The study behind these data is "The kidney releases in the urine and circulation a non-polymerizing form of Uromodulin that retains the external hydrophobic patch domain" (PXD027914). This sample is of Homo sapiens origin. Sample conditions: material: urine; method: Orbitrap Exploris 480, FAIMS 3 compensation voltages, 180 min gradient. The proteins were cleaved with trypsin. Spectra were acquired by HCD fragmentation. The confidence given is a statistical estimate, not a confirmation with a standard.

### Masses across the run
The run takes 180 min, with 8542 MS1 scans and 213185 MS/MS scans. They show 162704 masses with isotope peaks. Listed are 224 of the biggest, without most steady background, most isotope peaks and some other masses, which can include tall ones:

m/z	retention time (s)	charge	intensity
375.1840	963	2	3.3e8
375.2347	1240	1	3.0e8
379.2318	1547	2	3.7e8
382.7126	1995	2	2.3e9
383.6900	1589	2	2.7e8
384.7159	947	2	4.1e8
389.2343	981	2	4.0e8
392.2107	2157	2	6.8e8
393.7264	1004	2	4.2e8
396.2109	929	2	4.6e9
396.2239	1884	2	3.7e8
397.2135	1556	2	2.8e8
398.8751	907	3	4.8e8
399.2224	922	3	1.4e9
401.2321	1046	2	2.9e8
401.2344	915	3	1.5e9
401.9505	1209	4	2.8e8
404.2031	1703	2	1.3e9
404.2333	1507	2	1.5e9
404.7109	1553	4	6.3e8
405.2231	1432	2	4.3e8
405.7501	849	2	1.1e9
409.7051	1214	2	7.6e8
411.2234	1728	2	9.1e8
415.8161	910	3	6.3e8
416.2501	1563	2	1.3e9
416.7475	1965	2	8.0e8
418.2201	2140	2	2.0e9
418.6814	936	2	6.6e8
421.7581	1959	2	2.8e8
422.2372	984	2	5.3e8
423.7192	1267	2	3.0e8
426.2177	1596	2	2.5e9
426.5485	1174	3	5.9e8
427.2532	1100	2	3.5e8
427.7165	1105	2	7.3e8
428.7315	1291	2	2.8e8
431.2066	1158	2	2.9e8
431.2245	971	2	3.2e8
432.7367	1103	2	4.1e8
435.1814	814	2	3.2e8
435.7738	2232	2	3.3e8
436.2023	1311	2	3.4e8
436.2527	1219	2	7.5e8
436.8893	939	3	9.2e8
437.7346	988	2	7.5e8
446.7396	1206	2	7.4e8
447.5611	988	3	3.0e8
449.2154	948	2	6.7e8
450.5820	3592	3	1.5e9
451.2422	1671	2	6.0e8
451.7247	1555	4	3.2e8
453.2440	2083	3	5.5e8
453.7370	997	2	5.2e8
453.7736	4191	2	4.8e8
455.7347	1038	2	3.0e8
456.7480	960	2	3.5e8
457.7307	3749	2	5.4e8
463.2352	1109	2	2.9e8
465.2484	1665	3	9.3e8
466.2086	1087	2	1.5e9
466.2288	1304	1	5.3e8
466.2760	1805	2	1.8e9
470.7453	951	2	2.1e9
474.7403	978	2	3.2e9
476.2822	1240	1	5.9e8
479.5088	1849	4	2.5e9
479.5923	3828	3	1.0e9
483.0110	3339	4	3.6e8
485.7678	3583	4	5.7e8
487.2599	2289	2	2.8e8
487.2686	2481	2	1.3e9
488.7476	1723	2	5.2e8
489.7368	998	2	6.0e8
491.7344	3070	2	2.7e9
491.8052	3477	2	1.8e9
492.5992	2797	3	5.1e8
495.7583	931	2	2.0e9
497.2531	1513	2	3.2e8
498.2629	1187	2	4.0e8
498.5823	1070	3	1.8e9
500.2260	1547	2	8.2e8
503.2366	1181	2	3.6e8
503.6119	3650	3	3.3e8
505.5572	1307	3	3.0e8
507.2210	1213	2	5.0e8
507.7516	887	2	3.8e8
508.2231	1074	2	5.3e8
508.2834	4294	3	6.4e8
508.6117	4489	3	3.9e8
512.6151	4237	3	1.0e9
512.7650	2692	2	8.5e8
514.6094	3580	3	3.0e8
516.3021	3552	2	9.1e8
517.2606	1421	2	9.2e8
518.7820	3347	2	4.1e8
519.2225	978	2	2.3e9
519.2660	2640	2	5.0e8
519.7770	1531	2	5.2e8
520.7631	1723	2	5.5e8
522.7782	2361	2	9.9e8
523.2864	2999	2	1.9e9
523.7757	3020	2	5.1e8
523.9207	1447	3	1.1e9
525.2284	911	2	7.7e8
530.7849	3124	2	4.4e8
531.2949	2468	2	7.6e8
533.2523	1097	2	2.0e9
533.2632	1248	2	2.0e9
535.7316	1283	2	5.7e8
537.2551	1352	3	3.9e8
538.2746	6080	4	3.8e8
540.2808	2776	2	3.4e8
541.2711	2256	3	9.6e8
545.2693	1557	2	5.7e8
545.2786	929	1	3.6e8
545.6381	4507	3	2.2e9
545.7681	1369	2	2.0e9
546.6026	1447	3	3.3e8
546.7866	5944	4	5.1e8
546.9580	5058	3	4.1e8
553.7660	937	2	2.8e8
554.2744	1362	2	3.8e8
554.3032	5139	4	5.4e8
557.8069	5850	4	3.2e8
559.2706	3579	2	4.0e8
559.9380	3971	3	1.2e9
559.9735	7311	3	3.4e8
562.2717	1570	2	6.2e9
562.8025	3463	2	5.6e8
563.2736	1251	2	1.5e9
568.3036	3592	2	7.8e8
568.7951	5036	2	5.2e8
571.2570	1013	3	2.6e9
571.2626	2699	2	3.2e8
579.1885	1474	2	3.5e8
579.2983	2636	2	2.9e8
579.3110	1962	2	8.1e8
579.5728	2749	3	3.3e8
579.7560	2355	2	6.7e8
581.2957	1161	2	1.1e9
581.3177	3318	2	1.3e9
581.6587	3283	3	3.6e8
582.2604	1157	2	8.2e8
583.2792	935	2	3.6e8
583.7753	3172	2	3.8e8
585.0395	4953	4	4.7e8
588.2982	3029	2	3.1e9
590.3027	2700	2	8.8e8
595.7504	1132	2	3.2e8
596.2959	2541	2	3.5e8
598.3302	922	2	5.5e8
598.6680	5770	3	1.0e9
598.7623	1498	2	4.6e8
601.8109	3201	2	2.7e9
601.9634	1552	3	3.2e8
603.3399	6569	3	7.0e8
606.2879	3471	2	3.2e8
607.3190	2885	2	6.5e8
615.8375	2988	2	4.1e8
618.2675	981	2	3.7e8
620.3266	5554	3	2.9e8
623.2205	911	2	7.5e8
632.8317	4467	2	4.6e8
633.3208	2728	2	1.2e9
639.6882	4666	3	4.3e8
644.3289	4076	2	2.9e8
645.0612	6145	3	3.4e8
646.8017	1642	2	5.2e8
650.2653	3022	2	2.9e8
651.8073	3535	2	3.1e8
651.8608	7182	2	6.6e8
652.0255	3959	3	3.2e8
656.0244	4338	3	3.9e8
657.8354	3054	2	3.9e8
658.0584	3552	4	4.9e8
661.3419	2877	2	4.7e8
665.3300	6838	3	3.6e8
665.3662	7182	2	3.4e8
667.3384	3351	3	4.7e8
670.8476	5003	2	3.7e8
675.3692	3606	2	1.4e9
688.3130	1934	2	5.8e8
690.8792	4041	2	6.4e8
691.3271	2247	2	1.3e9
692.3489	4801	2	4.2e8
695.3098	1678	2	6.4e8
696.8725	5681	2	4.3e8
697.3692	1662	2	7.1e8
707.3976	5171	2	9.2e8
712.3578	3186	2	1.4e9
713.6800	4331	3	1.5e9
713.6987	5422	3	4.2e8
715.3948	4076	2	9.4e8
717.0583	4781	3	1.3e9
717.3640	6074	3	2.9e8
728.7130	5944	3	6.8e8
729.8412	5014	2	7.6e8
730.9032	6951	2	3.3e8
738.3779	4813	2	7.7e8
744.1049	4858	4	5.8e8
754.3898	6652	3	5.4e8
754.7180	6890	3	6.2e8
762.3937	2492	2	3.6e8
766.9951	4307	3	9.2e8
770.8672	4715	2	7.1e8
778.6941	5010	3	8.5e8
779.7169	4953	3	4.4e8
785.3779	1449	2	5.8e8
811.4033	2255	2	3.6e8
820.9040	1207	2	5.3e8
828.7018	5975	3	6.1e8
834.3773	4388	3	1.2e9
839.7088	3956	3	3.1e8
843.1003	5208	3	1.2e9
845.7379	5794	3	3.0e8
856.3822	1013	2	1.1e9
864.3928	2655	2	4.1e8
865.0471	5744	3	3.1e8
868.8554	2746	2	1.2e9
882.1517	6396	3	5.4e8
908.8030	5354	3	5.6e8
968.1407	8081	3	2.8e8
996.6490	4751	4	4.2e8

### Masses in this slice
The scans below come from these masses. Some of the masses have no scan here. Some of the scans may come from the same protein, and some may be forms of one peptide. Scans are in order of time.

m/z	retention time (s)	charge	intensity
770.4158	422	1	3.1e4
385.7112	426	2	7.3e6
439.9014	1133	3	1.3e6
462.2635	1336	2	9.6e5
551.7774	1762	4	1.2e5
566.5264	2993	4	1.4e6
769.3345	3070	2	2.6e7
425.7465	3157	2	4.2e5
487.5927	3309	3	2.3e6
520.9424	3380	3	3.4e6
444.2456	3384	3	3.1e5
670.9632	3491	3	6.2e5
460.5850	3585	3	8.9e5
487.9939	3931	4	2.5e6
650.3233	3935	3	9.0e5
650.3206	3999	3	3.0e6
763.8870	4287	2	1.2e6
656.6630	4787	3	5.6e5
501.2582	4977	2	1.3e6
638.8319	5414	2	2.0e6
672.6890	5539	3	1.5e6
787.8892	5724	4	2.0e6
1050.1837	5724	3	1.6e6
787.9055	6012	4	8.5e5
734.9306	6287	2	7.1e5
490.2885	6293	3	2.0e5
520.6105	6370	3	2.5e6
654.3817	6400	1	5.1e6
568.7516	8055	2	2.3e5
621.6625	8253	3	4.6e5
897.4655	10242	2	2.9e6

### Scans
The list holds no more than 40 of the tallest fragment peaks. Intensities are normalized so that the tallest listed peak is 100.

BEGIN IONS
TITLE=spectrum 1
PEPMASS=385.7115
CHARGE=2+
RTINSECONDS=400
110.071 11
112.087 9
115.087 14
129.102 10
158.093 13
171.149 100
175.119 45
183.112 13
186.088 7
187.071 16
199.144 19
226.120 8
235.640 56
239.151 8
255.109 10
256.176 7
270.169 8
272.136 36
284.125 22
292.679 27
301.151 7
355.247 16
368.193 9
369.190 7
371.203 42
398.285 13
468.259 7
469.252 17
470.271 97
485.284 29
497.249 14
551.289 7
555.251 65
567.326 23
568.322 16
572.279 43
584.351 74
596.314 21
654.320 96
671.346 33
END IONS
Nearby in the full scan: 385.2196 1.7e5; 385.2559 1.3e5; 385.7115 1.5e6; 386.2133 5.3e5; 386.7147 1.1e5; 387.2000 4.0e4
First choice: VVRDPQG (prob. 95%)
Explained peaks:
immonium R-NH3 112.087
a2+ 171.149
y2-H2O+ 186.088
y2-NH3+ 187.071
b2+ 199.144
PQ internal 226.120
b4++ 235.640
VR internal 256.176
RD internal 272.136
y3-NH3+ 284.125
y3+ 301.151
b3+ 355.247
RDP internal 369.190
VRD internal 371.203
VRDP internal 468.259
b4+ 470.271
RDPQ internal 497.249
y5-NH3+ 555.251
b5+ 567.326
y5+ 572.279
y6-NH3+ 654.320
y6+ 671.346

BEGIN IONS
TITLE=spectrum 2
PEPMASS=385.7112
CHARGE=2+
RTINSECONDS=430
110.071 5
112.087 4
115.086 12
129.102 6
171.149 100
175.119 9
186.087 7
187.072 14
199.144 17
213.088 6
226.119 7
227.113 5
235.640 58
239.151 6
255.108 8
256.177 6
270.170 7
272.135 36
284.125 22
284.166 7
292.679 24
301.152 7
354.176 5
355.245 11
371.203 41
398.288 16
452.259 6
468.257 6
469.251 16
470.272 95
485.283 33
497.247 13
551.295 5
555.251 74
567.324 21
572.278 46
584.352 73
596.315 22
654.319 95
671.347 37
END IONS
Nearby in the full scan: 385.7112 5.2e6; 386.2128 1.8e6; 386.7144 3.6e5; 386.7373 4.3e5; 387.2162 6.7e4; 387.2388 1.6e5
Same precursor as scan 1. The peaks in common include scan 1's b2+, b3+, b4+, b4++, b5+, y3+, y5+ and y6+.
First choice: VVRDPQG (prob. 95%)
Explained peaks:
immonium R-NH3 112.087
a2+ 171.149
y2-H2O+ 186.087
y2-NH3+ 187.072
b2+ 199.144
DP internal 213.088
PQ internal 226.119
b4++ 235.640
VR internal 256.177
RD internal 272.135
y3-NH3+ 284.125
b5++ 284.166
y3+ 301.152
b3+ 355.245
VRD internal 371.203
b4-H2O+ 452.259
VRDP internal 468.257
b4+ 470.272
RDPQ internal 497.247
y5-NH3+ 555.251
b5+ 567.324
y5+ 572.278
y6-NH3+ 654.319
y6+ 671.347

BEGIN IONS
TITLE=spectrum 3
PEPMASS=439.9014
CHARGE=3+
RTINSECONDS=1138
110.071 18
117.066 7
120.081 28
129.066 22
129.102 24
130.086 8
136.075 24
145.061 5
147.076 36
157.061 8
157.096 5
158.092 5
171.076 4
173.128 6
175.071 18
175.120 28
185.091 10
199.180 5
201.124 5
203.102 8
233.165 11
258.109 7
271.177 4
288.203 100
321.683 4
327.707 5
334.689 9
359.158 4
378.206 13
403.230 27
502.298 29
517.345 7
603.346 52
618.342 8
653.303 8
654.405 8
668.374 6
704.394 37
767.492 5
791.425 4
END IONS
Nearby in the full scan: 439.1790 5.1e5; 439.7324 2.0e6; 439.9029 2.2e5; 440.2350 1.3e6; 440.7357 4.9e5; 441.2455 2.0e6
First choice: GSGDYALHITKR (prob. 90%)
Explained peaks:
immonium H 110.071
a2+ 117.066
immonium Y 136.075
b2+ 145.061
y1-NH3+ 158.092
y1+ 175.120
y5++ 327.707
y4+ 517.345
y5+ 654.405
y6+ 767.492

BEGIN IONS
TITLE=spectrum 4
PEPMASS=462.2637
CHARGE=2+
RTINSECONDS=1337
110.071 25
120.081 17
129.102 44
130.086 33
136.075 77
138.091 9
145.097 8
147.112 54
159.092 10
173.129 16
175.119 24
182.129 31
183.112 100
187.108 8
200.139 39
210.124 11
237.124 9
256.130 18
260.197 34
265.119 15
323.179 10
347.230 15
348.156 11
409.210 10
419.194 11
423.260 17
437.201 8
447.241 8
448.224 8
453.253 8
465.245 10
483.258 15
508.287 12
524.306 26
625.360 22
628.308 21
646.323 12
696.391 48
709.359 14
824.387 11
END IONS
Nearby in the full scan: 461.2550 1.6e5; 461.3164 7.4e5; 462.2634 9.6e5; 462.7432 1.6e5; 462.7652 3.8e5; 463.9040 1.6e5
First choice: QVATTYIK (prob. 99%)
Explained peaks:
y1-H2O+ 129.102
y1-NH3+ 130.086
immonium Y 136.075
y1+ 147.112
a2+ 200.139
b2-H2O+ 210.124
TY-CO internal 237.124
y2+ 260.197
TY internal 265.119
y3+ 423.260
ATTY internal 437.201
p-H2O++ 453.253
b5-H2O+ 483.258
y4+ 524.306
y5+ 625.360
b6-H2O+ 646.323
y6+ 696.391

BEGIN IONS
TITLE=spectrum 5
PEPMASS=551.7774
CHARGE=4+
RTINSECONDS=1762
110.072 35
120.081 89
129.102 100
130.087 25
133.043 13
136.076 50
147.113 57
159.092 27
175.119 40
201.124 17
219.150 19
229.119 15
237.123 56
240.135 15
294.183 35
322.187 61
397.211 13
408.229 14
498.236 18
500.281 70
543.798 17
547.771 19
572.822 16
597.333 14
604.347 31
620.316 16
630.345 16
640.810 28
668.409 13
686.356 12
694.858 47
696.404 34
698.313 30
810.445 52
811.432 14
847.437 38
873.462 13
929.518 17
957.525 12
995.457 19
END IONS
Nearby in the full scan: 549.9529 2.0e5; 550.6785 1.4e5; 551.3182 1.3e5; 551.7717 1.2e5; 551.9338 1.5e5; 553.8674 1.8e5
First choice: SHVSSEAIIWVSN[Deamidated]KSEHHR (prob. 70%)
Explained peaks:
immonium H 110.072
immonium W 159.092
y1+ 175.119
y6++ 397.211
b5+ 498.236
y9++ 547.771
y10++ 640.810
b7+ 698.313
y8+ 995.457

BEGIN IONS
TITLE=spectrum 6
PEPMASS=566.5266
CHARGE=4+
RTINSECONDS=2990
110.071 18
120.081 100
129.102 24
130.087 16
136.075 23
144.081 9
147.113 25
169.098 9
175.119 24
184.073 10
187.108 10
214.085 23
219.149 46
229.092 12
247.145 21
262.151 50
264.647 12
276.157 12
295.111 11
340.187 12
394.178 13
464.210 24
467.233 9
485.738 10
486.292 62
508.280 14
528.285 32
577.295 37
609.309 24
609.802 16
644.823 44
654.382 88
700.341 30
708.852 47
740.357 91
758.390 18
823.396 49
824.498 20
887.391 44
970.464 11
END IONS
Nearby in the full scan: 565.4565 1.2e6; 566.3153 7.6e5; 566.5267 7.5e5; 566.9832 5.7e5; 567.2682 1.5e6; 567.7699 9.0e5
First choice: NNFN[Deamidated]GSLVQASYQHEELRR (prob. 85%)
Explained peaks:
immonium H 110.071
immonium F 120.081
immonium Y 136.075
y1+ 175.119
b2+ 229.092
y9++ 609.309
y10++ 644.823
y11-NH3++ 700.341
y11++ 708.852
y12++ 758.390

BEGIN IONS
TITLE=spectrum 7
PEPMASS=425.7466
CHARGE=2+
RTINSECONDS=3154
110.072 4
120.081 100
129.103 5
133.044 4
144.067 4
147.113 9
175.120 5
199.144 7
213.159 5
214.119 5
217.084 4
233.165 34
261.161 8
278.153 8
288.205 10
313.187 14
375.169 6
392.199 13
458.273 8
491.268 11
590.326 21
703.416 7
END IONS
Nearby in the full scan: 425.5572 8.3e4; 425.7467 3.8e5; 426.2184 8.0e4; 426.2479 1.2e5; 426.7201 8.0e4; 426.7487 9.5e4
First choice: FLVVNMK (prob. 99%)
Explained peaks:
immonium F 120.081
y1-H2O+ 129.103
y1+ 147.113
VV internal 199.144
LV internal 213.159
VN internal 214.119
a2+ 233.165
b2+ 261.161
y2+ 278.153
VVN internal 313.187
y3-NH3+ 375.169
y3+ 392.199
y4+ 491.268
y5+ 590.326
y6+ 703.416

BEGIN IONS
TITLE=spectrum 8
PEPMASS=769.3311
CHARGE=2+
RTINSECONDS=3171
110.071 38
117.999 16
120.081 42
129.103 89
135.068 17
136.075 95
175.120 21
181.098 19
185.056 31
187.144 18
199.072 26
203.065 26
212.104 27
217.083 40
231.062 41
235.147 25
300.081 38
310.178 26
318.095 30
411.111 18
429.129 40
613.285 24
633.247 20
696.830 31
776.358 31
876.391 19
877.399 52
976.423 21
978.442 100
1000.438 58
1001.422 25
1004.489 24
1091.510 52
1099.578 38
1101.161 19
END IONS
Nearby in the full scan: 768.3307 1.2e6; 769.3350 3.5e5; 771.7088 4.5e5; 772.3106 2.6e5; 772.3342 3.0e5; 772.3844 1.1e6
First choice: DDSELTTYSSEYK (prob. 99%)
Explained peaks:
y1-H2O+ 129.103
immonium Y 136.075
SE-H2O internal 199.072
a2+ 203.065
SE internal 217.083
b2+ 231.062
b3-H2O+ 300.081
y2+ 310.178
b3+ 318.095
b4-H2O+ 429.129
y5+ 613.285
y6+ 776.358
y7+ 877.399
y8+ 978.442

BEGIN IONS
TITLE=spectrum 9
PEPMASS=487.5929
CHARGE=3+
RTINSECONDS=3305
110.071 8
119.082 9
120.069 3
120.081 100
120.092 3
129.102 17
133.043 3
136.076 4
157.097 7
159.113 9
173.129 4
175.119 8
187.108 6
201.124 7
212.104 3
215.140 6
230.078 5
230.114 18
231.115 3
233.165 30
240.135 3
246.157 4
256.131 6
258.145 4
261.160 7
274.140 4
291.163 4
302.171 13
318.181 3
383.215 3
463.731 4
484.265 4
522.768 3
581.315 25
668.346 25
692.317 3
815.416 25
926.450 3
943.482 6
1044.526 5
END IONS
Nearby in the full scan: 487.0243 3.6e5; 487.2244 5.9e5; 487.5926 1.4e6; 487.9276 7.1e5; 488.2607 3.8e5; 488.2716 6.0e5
First choice: FLGVTQFSPTHAR (prob. 99%)
Explained peaks:
immonium H 110.071
immonium F 120.081
GV-CO internal 129.102
GV internal 157.097
VT-CO internal 173.129
y1+ 175.119
VT internal 201.124
TQ-H2O internal 212.104
TQ internal 230.114
a2+ 233.165
GVT-H2O internal 240.135
y2+ 246.157
GVT internal 258.145
b2+ 261.160
y5++ 291.163
b3+ 318.181
y3+ 383.215
y8-NH3++ 463.731
y4+ 484.265
y9++ 522.768
y5+ 581.315
y6+ 668.346
y7+ 815.416
y8-NH3+ 926.450
y8+ 943.482
y9+ 1044.526

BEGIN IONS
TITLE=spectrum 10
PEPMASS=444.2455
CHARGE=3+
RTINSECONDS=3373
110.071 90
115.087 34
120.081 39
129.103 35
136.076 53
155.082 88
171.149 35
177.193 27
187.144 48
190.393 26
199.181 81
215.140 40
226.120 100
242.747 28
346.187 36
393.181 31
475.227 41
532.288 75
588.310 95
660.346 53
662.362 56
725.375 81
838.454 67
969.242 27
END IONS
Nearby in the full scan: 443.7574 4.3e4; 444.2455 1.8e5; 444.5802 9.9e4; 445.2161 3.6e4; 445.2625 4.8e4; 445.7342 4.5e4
First choice: PGLPQIHLEGNR (prob. 99%)
Explained peaks:
immonium H 110.071
b2+ 155.082
PQ internal 226.120
y3+ 346.187
y4+ 475.227
y9++ 532.288
y5+ 588.310
y6+ 725.375
y7+ 838.454

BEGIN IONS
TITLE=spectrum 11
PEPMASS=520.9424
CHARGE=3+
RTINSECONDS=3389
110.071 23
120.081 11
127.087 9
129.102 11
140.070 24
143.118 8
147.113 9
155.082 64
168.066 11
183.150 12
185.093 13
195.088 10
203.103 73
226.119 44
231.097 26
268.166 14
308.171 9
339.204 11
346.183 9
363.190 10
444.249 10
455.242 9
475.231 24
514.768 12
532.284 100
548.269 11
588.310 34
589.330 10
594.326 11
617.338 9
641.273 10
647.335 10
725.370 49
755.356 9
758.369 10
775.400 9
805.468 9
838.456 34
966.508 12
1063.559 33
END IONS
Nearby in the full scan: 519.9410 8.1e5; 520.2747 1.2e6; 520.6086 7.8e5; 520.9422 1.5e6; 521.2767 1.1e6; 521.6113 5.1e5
Compared with scan 10, the neutral mass is about 230.09 Da heavier. The peaks in common include scan 10's y3+, y4+, y5+, y6+, y7+ and y9++.
First choice: TEPGLPQIHLEGNR (prob. 99%)
Explained peaks:
immonium H 110.071
PG-CO internal 127.087
PG internal 155.082
a2+ 203.103
PQ internal 226.119
b2+ 231.097
PGL internal 268.166
LPQ internal 339.204
y3+ 346.183
y6++ 363.190
y12+++ 444.249
y4+ 475.231
y9++ 532.284
y5+ 588.310
y11++ 617.338
y6+ 725.370
y7+ 838.456
y8+ 966.508
y9+ 1063.559

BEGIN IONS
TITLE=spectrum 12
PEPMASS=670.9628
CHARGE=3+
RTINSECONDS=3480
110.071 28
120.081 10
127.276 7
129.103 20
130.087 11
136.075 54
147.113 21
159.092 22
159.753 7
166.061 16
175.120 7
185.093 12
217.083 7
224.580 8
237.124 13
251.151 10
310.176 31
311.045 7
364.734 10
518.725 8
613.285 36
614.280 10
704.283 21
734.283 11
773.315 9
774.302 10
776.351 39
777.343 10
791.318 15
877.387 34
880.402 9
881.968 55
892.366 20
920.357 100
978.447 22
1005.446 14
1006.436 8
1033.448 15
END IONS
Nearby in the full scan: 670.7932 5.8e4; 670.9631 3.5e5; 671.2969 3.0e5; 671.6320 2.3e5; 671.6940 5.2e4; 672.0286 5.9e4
Against scan 8, the neutral mass is about 473.22 Da heavier. The peaks in common include that scan's y2+, y5+, y6+, y7+ and y8+. Moved by the same mass: scan 8's b2+ to 704.283 (b5+ here), b3+ to 791.318 (b6+ here).
First choice: WMRDDSELTTYSSEYK (prob. 99%)
Explained peaks:
y1-H2O+ 129.103
y1-NH3+ 130.087
immonium Y 136.075
y1+ 147.113
immonium W 159.092
SE internal 217.083
y2+ 310.176
y5+ 613.285
b5+ 704.283
b6-H2O+ 773.315
b6-NH3+ 774.302
y6+ 776.351
b6+ 791.318
y7+ 877.387
a7+ 892.366
b7+ 920.357
y8+ 978.447
a8+ 1005.446
b8+ 1033.448

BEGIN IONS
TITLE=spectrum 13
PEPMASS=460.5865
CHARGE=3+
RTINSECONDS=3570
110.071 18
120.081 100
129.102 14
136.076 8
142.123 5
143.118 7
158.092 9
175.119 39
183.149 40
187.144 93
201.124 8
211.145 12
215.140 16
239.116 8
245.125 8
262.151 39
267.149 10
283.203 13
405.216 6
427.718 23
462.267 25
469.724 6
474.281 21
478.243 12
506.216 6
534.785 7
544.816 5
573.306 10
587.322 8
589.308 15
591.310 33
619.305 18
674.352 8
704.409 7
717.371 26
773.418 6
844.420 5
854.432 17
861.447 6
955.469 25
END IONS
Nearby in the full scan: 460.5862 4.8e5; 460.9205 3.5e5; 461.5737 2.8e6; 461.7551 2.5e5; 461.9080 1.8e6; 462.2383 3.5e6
First choice: TLPITHQDWLR (prob. 99%)
Explained peaks:
immonium H 110.071
y1-NH3+ 158.092
y1+ 175.119
LP-CO internal 183.149
a2+ 187.144
LP internal 211.145
b2+ 215.140
TH internal 239.116
y6++ 427.718
y7-NH3++ 469.724
y3+ 474.281
y7++ 478.243
y8++ 534.785
y4+ 589.308
y5+ 717.371
y6+ 854.432
y7+ 955.469

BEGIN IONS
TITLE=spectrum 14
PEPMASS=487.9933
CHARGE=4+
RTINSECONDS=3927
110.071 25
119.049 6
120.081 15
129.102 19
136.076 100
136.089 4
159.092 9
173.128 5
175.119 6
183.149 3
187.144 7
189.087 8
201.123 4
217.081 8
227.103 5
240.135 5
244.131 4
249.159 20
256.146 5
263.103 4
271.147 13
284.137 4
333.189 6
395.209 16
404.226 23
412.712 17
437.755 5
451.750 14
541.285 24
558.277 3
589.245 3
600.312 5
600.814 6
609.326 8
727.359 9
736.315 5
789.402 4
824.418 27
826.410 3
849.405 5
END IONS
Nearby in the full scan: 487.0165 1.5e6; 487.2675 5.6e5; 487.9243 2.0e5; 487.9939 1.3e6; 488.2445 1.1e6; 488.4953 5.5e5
First choice: YLSEEKDFLPWHAASR (prob. 99%)
Explained peaks:
immonium H 110.071
immonium F 120.081
immonium Y 136.076
immonium W 159.092
LS-CO internal 173.128
y1+ 175.119
SE-CO internal 189.087
LS internal 201.123
SE internal 217.081
KD internal 244.131
a2+ 249.159
PW-CO internal 256.146
DF internal 263.103
y5++ 271.147
PW internal 284.137
y3+ 333.189
y4+ 404.226
y7++ 412.712
y5+ 541.285
y14+++ 558.277
y6+ 727.359
y7+ 824.418

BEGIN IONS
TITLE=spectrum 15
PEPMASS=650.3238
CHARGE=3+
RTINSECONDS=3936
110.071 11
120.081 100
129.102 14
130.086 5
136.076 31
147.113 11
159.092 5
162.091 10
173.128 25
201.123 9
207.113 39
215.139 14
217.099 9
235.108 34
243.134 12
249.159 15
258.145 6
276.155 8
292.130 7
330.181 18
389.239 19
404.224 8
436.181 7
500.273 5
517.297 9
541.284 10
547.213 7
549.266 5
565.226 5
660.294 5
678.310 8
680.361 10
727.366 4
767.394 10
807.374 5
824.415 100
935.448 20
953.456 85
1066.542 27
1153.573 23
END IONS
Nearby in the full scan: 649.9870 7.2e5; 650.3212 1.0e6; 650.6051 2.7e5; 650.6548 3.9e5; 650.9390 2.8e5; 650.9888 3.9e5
Same neutral mass as scan 14, in a different charge state and at about the same time. Shared peaks include scan 14's y4+, y5+, y6+ and y7+.
First choice: YLSEEKDFLPWHAASR (prob. 90%)
Explained peaks:
immonium H 110.071
immonium F 120.081
immonium Y 136.076
immonium W 159.092
LS-CO internal 173.128
LS internal 201.123
a2+ 249.159
EK internal 258.145
y4+ 404.224
y5+ 541.284
y6+ 727.366
y7-NH3+ 807.374
y7+ 824.415
y9-H2O+ 1066.542
Likely interfering peptide: FSIEGSYQLEK [z=2] - y1+ 147.113, b2+ 235.108, y2+ 276.155, y3+ 389.239, y4+ 517.297, y5+ 680.361, y6+ 767.394, y8+ 953.456, y10+ 1153.573

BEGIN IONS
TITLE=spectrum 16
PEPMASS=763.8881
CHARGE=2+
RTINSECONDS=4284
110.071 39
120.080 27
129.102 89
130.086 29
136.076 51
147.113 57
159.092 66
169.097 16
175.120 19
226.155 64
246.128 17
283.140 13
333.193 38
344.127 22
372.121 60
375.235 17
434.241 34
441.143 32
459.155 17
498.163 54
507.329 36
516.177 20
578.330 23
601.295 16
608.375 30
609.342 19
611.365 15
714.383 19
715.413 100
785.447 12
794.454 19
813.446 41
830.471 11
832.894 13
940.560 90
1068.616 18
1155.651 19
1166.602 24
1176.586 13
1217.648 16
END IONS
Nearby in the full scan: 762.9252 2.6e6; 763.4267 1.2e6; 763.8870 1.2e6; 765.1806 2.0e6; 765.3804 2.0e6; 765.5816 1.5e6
First choice: C[Pyro-carbamidomethyl]EVSGAPKPAITWK (prob. 70%)
Explained peaks:
y1-H2O+ 129.102
y1-NH3+ 130.086
y1+ 147.113
immonium W 159.092
AP internal 169.097
PK internal 226.155
y2+ 333.193
a3+ 344.127
b3+ 372.121
y3+ 434.241
b4-H2O+ 441.143
b4+ 459.155
b5-H2O+ 498.163
PKPAI internal 507.329
b5+ 516.177
y11++ 578.330
PKPAIT internal 608.375
y6+ 715.413
y8+ 940.560
y10+ 1068.616
y11+ 1155.651

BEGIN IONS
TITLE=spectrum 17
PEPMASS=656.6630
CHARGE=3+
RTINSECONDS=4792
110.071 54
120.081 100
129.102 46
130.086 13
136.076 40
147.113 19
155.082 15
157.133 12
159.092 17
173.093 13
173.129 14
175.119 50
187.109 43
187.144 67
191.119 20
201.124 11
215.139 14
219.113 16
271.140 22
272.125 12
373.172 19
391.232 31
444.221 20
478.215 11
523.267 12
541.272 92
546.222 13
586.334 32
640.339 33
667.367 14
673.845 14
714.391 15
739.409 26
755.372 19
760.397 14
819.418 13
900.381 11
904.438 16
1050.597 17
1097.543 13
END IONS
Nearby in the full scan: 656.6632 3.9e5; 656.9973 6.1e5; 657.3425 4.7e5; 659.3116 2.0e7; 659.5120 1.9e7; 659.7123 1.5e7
First choice: DVGTPETM[Oxidation]APTIVVPPGN[Deamidated]R (prob. 80%); or DVGTP[Oxidation]ETMAPTIVVPPGN[Deamidated]R (prob. 5%)
The doubt is over which residue is modified.
Explained peaks for the leading candidate:
y1+ 175.119
a2+ 187.109
y5++ 271.140
b3+ 272.125
b4+ 373.172
y4+ 444.221
y5+ 541.272
PETM[Oxidation]A internal 546.222
y6+ 640.339
y7+ 739.409
b9-H2O+ 900.381
y10+ 1050.597

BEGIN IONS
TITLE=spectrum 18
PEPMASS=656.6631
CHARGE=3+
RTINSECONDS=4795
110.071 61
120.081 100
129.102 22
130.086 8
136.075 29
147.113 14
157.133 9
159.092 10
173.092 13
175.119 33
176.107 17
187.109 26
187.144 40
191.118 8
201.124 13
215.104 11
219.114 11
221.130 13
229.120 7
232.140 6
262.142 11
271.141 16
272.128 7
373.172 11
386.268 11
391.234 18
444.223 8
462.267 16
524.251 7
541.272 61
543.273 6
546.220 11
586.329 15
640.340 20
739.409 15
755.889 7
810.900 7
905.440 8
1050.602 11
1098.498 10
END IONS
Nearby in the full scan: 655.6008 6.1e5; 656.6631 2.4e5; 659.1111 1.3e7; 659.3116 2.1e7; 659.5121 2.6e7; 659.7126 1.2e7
First choice: DVGTPETM[Oxidation]APTIVVPPGN[Deamidated]R (prob. 90%)
Explained peaks:
y1+ 175.119
a2+ 187.109
b2+ 215.104
y5++ 271.141
b3+ 272.128
b4+ 373.172
y4+ 444.223
y5-NH3+ 524.251
y5+ 541.272
y6+ 640.340
y7+ 739.409
y10+ 1050.602
b11-H2O+ 1098.498

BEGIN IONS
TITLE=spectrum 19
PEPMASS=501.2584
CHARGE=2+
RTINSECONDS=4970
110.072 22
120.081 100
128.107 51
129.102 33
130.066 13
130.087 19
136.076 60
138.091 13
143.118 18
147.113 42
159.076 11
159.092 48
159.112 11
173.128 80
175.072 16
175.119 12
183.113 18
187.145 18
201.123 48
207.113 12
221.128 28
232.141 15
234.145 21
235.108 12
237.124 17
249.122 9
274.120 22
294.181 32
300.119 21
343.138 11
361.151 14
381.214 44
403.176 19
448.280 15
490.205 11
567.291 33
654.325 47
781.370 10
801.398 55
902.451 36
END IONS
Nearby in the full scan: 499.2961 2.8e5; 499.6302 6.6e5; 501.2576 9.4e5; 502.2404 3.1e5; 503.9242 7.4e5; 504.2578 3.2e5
First choice: VTFSWSFK (prob. 99%)
Explained peaks:
immonium F 120.081
y1-H2O+ 129.102
y1-NH3+ 130.087
y1+ 147.113
immonium W 159.092
a2+ 173.128
b2-H2O+ 183.113
b2+ 201.123
FS-CO internal 207.113
TF-CO internal 221.128
FS internal 235.108
TF internal 249.122
SW internal 274.120
y2+ 294.181
SWS-H2O internal 343.138
SWS internal 361.151
y3+ 381.214
y4+ 567.291
y5+ 654.325
y6+ 801.398
y7+ 902.451

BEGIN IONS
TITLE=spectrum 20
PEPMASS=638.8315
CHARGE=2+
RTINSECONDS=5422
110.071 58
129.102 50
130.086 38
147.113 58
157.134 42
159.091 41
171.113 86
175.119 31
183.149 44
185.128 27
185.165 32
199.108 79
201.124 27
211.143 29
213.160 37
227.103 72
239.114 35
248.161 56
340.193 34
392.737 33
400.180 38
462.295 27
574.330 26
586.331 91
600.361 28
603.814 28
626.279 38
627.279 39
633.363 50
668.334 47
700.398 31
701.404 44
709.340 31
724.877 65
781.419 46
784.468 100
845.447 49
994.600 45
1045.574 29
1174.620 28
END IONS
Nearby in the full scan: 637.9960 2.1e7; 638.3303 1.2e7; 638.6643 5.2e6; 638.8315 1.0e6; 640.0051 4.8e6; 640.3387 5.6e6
First choice: LAEGSWPLEFK (prob. 70%)
Explained peaks:
y1-H2O+ 129.102
y1-NH3+ 130.086
y1+ 147.113
a2+ 157.134
immonium W 159.091
b2+ 185.128
y5+ 633.363

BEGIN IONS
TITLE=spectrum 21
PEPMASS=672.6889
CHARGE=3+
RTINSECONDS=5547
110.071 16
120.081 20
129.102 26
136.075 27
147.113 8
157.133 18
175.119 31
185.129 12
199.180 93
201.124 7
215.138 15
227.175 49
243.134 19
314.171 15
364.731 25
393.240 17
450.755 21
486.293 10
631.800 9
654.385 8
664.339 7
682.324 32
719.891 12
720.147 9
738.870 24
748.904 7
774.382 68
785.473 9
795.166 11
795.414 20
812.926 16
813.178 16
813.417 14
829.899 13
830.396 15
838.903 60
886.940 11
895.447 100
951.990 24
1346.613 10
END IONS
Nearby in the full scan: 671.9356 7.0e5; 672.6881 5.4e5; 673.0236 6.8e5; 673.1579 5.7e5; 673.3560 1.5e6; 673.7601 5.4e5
First choice: ILLEALTC[Carbamidomethyl]SDDRNLLNR (prob. 99%)
Explained peaks:
AL-CO internal 157.133
y1+ 175.119
AL internal 185.129
a2+ 199.180
LT internal 215.138
b2+ 227.175
LE internal 243.134
LEA internal 314.171
y6++ 393.240
y7++ 450.755
y10++ 631.800
y11++ 682.324
y12++ 738.870
y13++ 774.382
y6+ 785.473
y14-H2O++ 829.899
y14-NH3++ 830.396
y14++ 838.903
y15-NH3++ 886.940
y15++ 895.447
y16++ 951.990
y11-NH3+ 1346.613

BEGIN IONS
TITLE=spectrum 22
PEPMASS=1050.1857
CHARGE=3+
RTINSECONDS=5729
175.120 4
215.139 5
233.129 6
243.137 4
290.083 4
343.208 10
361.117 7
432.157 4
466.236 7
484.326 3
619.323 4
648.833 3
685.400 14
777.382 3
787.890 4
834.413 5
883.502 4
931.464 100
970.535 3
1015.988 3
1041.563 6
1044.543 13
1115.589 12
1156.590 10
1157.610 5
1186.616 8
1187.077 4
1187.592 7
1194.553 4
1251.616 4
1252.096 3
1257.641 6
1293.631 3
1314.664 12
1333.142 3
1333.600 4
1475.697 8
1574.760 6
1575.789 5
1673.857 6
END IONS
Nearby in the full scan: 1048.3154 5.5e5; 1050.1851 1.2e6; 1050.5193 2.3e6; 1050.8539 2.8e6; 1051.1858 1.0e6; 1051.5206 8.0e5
First choice: RLTISNPTSADTGPYVC[Carbamidomethyl]EAALPGSAFEPAR (prob. 99%)
Explained peaks:
y1+ 175.120
LT internal 215.139
C[Carbamidomethyl]E internal 290.083
y3+ 343.208
C[Carbamidomethyl]EA internal 361.117
C[Carbamidomethyl]EAA internal 432.157
y9++ 466.236
b4+ 484.326
y5+ 619.323
b13-H2O++ 648.833
b6+ 685.400
y7+ 777.382
b15++ 787.890
y8+ 834.413
b8+ 883.502
y9+ 931.464
b9+ 970.535
b10+ 1041.563
y10+ 1044.543
y11+ 1115.589
b11+ 1156.590
y12+ 1186.616
b12+ 1257.641
b13+ 1314.664
y14+ 1475.697
b15+ 1574.760
b16+ 1673.857

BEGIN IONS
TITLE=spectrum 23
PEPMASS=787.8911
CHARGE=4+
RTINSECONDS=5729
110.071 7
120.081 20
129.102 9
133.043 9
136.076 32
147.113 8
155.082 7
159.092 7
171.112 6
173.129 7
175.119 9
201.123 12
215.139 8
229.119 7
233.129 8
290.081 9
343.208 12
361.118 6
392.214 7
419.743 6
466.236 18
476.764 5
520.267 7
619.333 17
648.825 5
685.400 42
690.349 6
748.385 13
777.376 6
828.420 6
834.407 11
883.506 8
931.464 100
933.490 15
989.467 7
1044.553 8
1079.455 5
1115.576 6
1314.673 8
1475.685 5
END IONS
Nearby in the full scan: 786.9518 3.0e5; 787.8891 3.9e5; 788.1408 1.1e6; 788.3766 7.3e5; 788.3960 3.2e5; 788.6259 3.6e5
Same neutral mass as scan 22, at another charge and at about the same time. Shared peaks include that scan's y3+, y7+, y8+, y9+, y9++, y10+, y11+ and y14+.
First choice: RLTISNPTSADTGPYVC[Carbamidomethyl]EAALPGSAFEPAR (prob. 90%)
Explained peaks:
immonium F 120.081
immonium C(cam) 133.043
immonium Y 136.076
GP internal 155.082
IS-CO internal 173.129
y1+ 175.119
IS internal 201.123
LT internal 215.139
C[Carbamidomethyl]E internal 290.081
y3+ 343.208
C[Carbamidomethyl]EA internal 361.118
y9++ 466.236
b9-H2O++ 476.764
b13-H2O++ 648.825
b6+ 685.400
y6+ 690.349
y7+ 777.376
b16-H2O++ 828.420
y8+ 834.407
b8+ 883.506
y9+ 931.464
y10+ 1044.553
y11+ 1115.576
b13+ 1314.673
y14+ 1475.685

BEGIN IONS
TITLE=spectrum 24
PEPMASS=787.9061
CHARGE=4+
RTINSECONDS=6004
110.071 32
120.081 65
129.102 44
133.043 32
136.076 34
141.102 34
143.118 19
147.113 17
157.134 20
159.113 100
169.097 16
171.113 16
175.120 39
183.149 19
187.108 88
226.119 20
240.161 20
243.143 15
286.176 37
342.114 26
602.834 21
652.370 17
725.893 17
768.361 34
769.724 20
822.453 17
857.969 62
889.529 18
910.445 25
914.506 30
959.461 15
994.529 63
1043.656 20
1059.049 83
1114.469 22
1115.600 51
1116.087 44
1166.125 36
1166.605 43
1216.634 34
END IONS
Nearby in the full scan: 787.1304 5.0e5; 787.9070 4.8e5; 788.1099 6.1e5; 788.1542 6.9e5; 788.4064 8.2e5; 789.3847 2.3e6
First choice: SVVAGSSETTLEC[Carbamidomethyl]IASARPVEDLSVTWKR (prob. 90%)
Explained peaks:
immonium C(cam) 133.043
VA-CO internal 143.118
a2+ 159.113
b2-H2O+ 169.097
VA internal 171.113
y1+ 175.120
b2+ 187.108
b3+ 286.176
y14++ 822.453
y15++ 857.969
y7+ 889.529
b18++ 910.445
y16++ 914.506
y17++ 994.529
y18++ 1059.049
y19++ 1115.600
y20++ 1166.125
y21++ 1216.634

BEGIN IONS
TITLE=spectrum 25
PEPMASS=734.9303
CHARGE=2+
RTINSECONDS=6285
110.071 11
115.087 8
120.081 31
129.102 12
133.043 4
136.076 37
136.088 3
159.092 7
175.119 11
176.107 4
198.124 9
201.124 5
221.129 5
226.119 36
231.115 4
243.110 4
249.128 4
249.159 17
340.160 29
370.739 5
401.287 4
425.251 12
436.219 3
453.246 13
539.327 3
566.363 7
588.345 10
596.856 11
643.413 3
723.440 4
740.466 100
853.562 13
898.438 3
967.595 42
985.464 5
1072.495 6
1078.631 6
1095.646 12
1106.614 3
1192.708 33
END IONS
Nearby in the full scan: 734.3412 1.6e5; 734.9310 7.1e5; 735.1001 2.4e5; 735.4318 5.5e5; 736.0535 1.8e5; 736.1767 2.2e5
First choice: YLPQNIPLEIIR (prob. 99%)
Explained peaks:
immonium Y 136.076
y1+ 175.119
PQ-CO internal 198.124
PQ internal 226.119
QN internal 243.110
a2+ 249.159
PQN internal 340.160
y6++ 370.739
y3+ 401.287
LPQN internal 453.246
y9-H2O++ 539.327
y10-NH3++ 588.345
y10++ 596.856
y5+ 643.413
y6-NH3+ 723.440
y6+ 740.466
y8+ 967.595
y9-NH3+ 1078.631
y9+ 1095.646
y10+ 1192.708

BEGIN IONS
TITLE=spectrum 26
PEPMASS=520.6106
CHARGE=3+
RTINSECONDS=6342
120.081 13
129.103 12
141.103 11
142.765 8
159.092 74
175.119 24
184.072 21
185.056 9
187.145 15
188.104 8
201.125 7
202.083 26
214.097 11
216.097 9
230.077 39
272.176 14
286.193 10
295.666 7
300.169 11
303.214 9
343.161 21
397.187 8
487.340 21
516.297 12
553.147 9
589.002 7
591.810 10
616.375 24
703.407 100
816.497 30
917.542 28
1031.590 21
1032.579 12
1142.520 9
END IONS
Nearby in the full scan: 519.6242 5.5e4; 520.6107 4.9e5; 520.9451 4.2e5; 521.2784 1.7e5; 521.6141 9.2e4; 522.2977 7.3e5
First choice: NDLWNTLSEALKR (prob. 99%)
Explained peaks:
immonium W 159.092
y1+ 175.119
NT-CO internal 188.104
LS internal 201.125
a2+ 202.083
NT internal 216.097
b2+ 230.077
LW-CO internal 272.176
LW internal 300.169
y2+ 303.214
b3+ 343.161
y4+ 487.340
y9++ 516.297
y5+ 616.375
y6+ 703.407
y7+ 816.497
y8+ 917.542
y9+ 1031.590

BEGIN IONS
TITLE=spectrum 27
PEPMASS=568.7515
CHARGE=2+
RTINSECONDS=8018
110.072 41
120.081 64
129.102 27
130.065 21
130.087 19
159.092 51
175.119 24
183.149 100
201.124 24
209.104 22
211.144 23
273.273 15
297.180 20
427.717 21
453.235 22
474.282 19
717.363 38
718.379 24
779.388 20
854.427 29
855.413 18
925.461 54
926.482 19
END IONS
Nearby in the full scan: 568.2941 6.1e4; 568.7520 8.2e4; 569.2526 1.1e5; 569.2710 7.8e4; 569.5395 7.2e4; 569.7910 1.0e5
First choice: none found

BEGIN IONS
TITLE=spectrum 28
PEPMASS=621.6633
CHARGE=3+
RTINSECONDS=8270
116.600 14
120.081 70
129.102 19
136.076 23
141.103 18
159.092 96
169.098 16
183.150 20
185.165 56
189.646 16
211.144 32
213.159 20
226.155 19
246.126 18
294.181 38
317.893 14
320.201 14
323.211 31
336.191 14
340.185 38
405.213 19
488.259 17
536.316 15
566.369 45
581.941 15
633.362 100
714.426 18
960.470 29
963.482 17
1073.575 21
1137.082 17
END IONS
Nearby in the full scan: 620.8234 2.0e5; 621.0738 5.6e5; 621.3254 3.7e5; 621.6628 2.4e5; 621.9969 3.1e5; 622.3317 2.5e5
First choice: LVLTC[Carbamidomethyl]LAEGSWPLEFK (prob. 90%)
Explained peaks:
immonium F 120.081
y1-H2O+ 129.102
immonium W 159.092
PL-CO internal 183.150
a2+ 185.165
PL internal 211.144
b2+ 213.159
y2+ 294.181
PLE internal 340.185
y3-H2O+ 405.213
y4+ 536.316
y5+ 633.362
y8+ 963.482

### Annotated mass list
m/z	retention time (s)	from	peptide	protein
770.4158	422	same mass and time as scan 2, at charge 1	VVRDPQG	LYZ (or a close relative)
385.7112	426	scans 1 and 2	VVRDPQG	LYZ (or a close relative)
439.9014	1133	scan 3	GSGDYALHITKR	TRHDE
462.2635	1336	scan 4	QVATTYIK	TRHDE
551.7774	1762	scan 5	SHVSSEAIIWVSN[Deamidated]KSEHHR (uncertain)	TRHDE, if the peptide is right
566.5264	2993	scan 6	NNFN[Deamidated]GSLVQASYQHEELRR	TRHDE
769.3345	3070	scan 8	DDSELTTYSSEYK	SDK1
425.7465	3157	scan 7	FLVVNMK	PEBP1
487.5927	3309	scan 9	FLGVTQFSPTHAR	TRHDE
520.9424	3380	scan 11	TEPGLPQIHLEGNR	SDK1
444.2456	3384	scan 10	PGLPQIHLEGNR	SDK1
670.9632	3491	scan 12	WMRDDSELTTYSSEYK	SDK1
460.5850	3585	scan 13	TLPITHQDWLR	-
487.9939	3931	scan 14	YLSEEKDFLPWHAASR	TRHDE
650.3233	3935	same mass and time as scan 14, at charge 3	YLSEEKDFLPWHAASR	TRHDE
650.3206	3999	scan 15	YLSEEKDFLPWHAASR	TRHDE
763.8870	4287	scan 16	C[Pyro-carbamidomethyl]EVSGAPKPAITWK (uncertain)	SDK1, if the peptide is right
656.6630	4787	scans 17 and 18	DVGTPETM[Oxidation]APTIVVPPGN[Deamidated]R	SDK1
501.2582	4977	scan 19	VTFSWSFK	-
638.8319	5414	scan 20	LAEGSWPLEFK (uncertain)	SDK1, if the peptide is right
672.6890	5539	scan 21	ILLEALTC[Carbamidomethyl]SDDRNLLNR	TRHDE
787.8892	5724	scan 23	RLTISNPTSADTGPYVC[Carbamidomethyl]EAALPGSAFEPAR	SDK1
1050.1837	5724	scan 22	RLTISNPTSADTGPYVC[Carbamidomethyl]EAALPGSAFEPAR	SDK1
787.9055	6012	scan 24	SVVAGSSETTLEC[Carbamidomethyl]IASARPVEDLSVTWKR	SDK1
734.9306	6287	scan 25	YLPQNIPLEIIR	TRHDE
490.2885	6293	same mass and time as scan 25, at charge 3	YLPQNIPLEIIR	TRHDE
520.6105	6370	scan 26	NDLWNTLSEALKR	TRHDE
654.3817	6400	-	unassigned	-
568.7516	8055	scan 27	unassigned	-
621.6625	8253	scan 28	LVLTC[Carbamidomethyl]LAEGSWPLEFK	SDK1
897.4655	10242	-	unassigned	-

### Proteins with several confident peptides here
- Scans 3, 4, 6, 9, 14, 15, 21, 25 and 26: 8 peptides of Thyrotropin-releasing hormone-degrading ectoenzyme (TRHDE, Q9UKU6). These scans cover residues 306-318, 409-420, 610-622, 777-804, 829-836, 842-860 and 932-948 of its 1069 residues. Scan 5 may belong here too.
- Scans 8, 10, 11, 12, 17, 18, 22, 23, 24 and 28: 8 peptides of Protein sidekick-1 (SDK1, Q7Z5N4). These scans cover residues 108-153, 284-331 and 346-375 of its 2213 residues. Scans 16 and 20 may belong here too.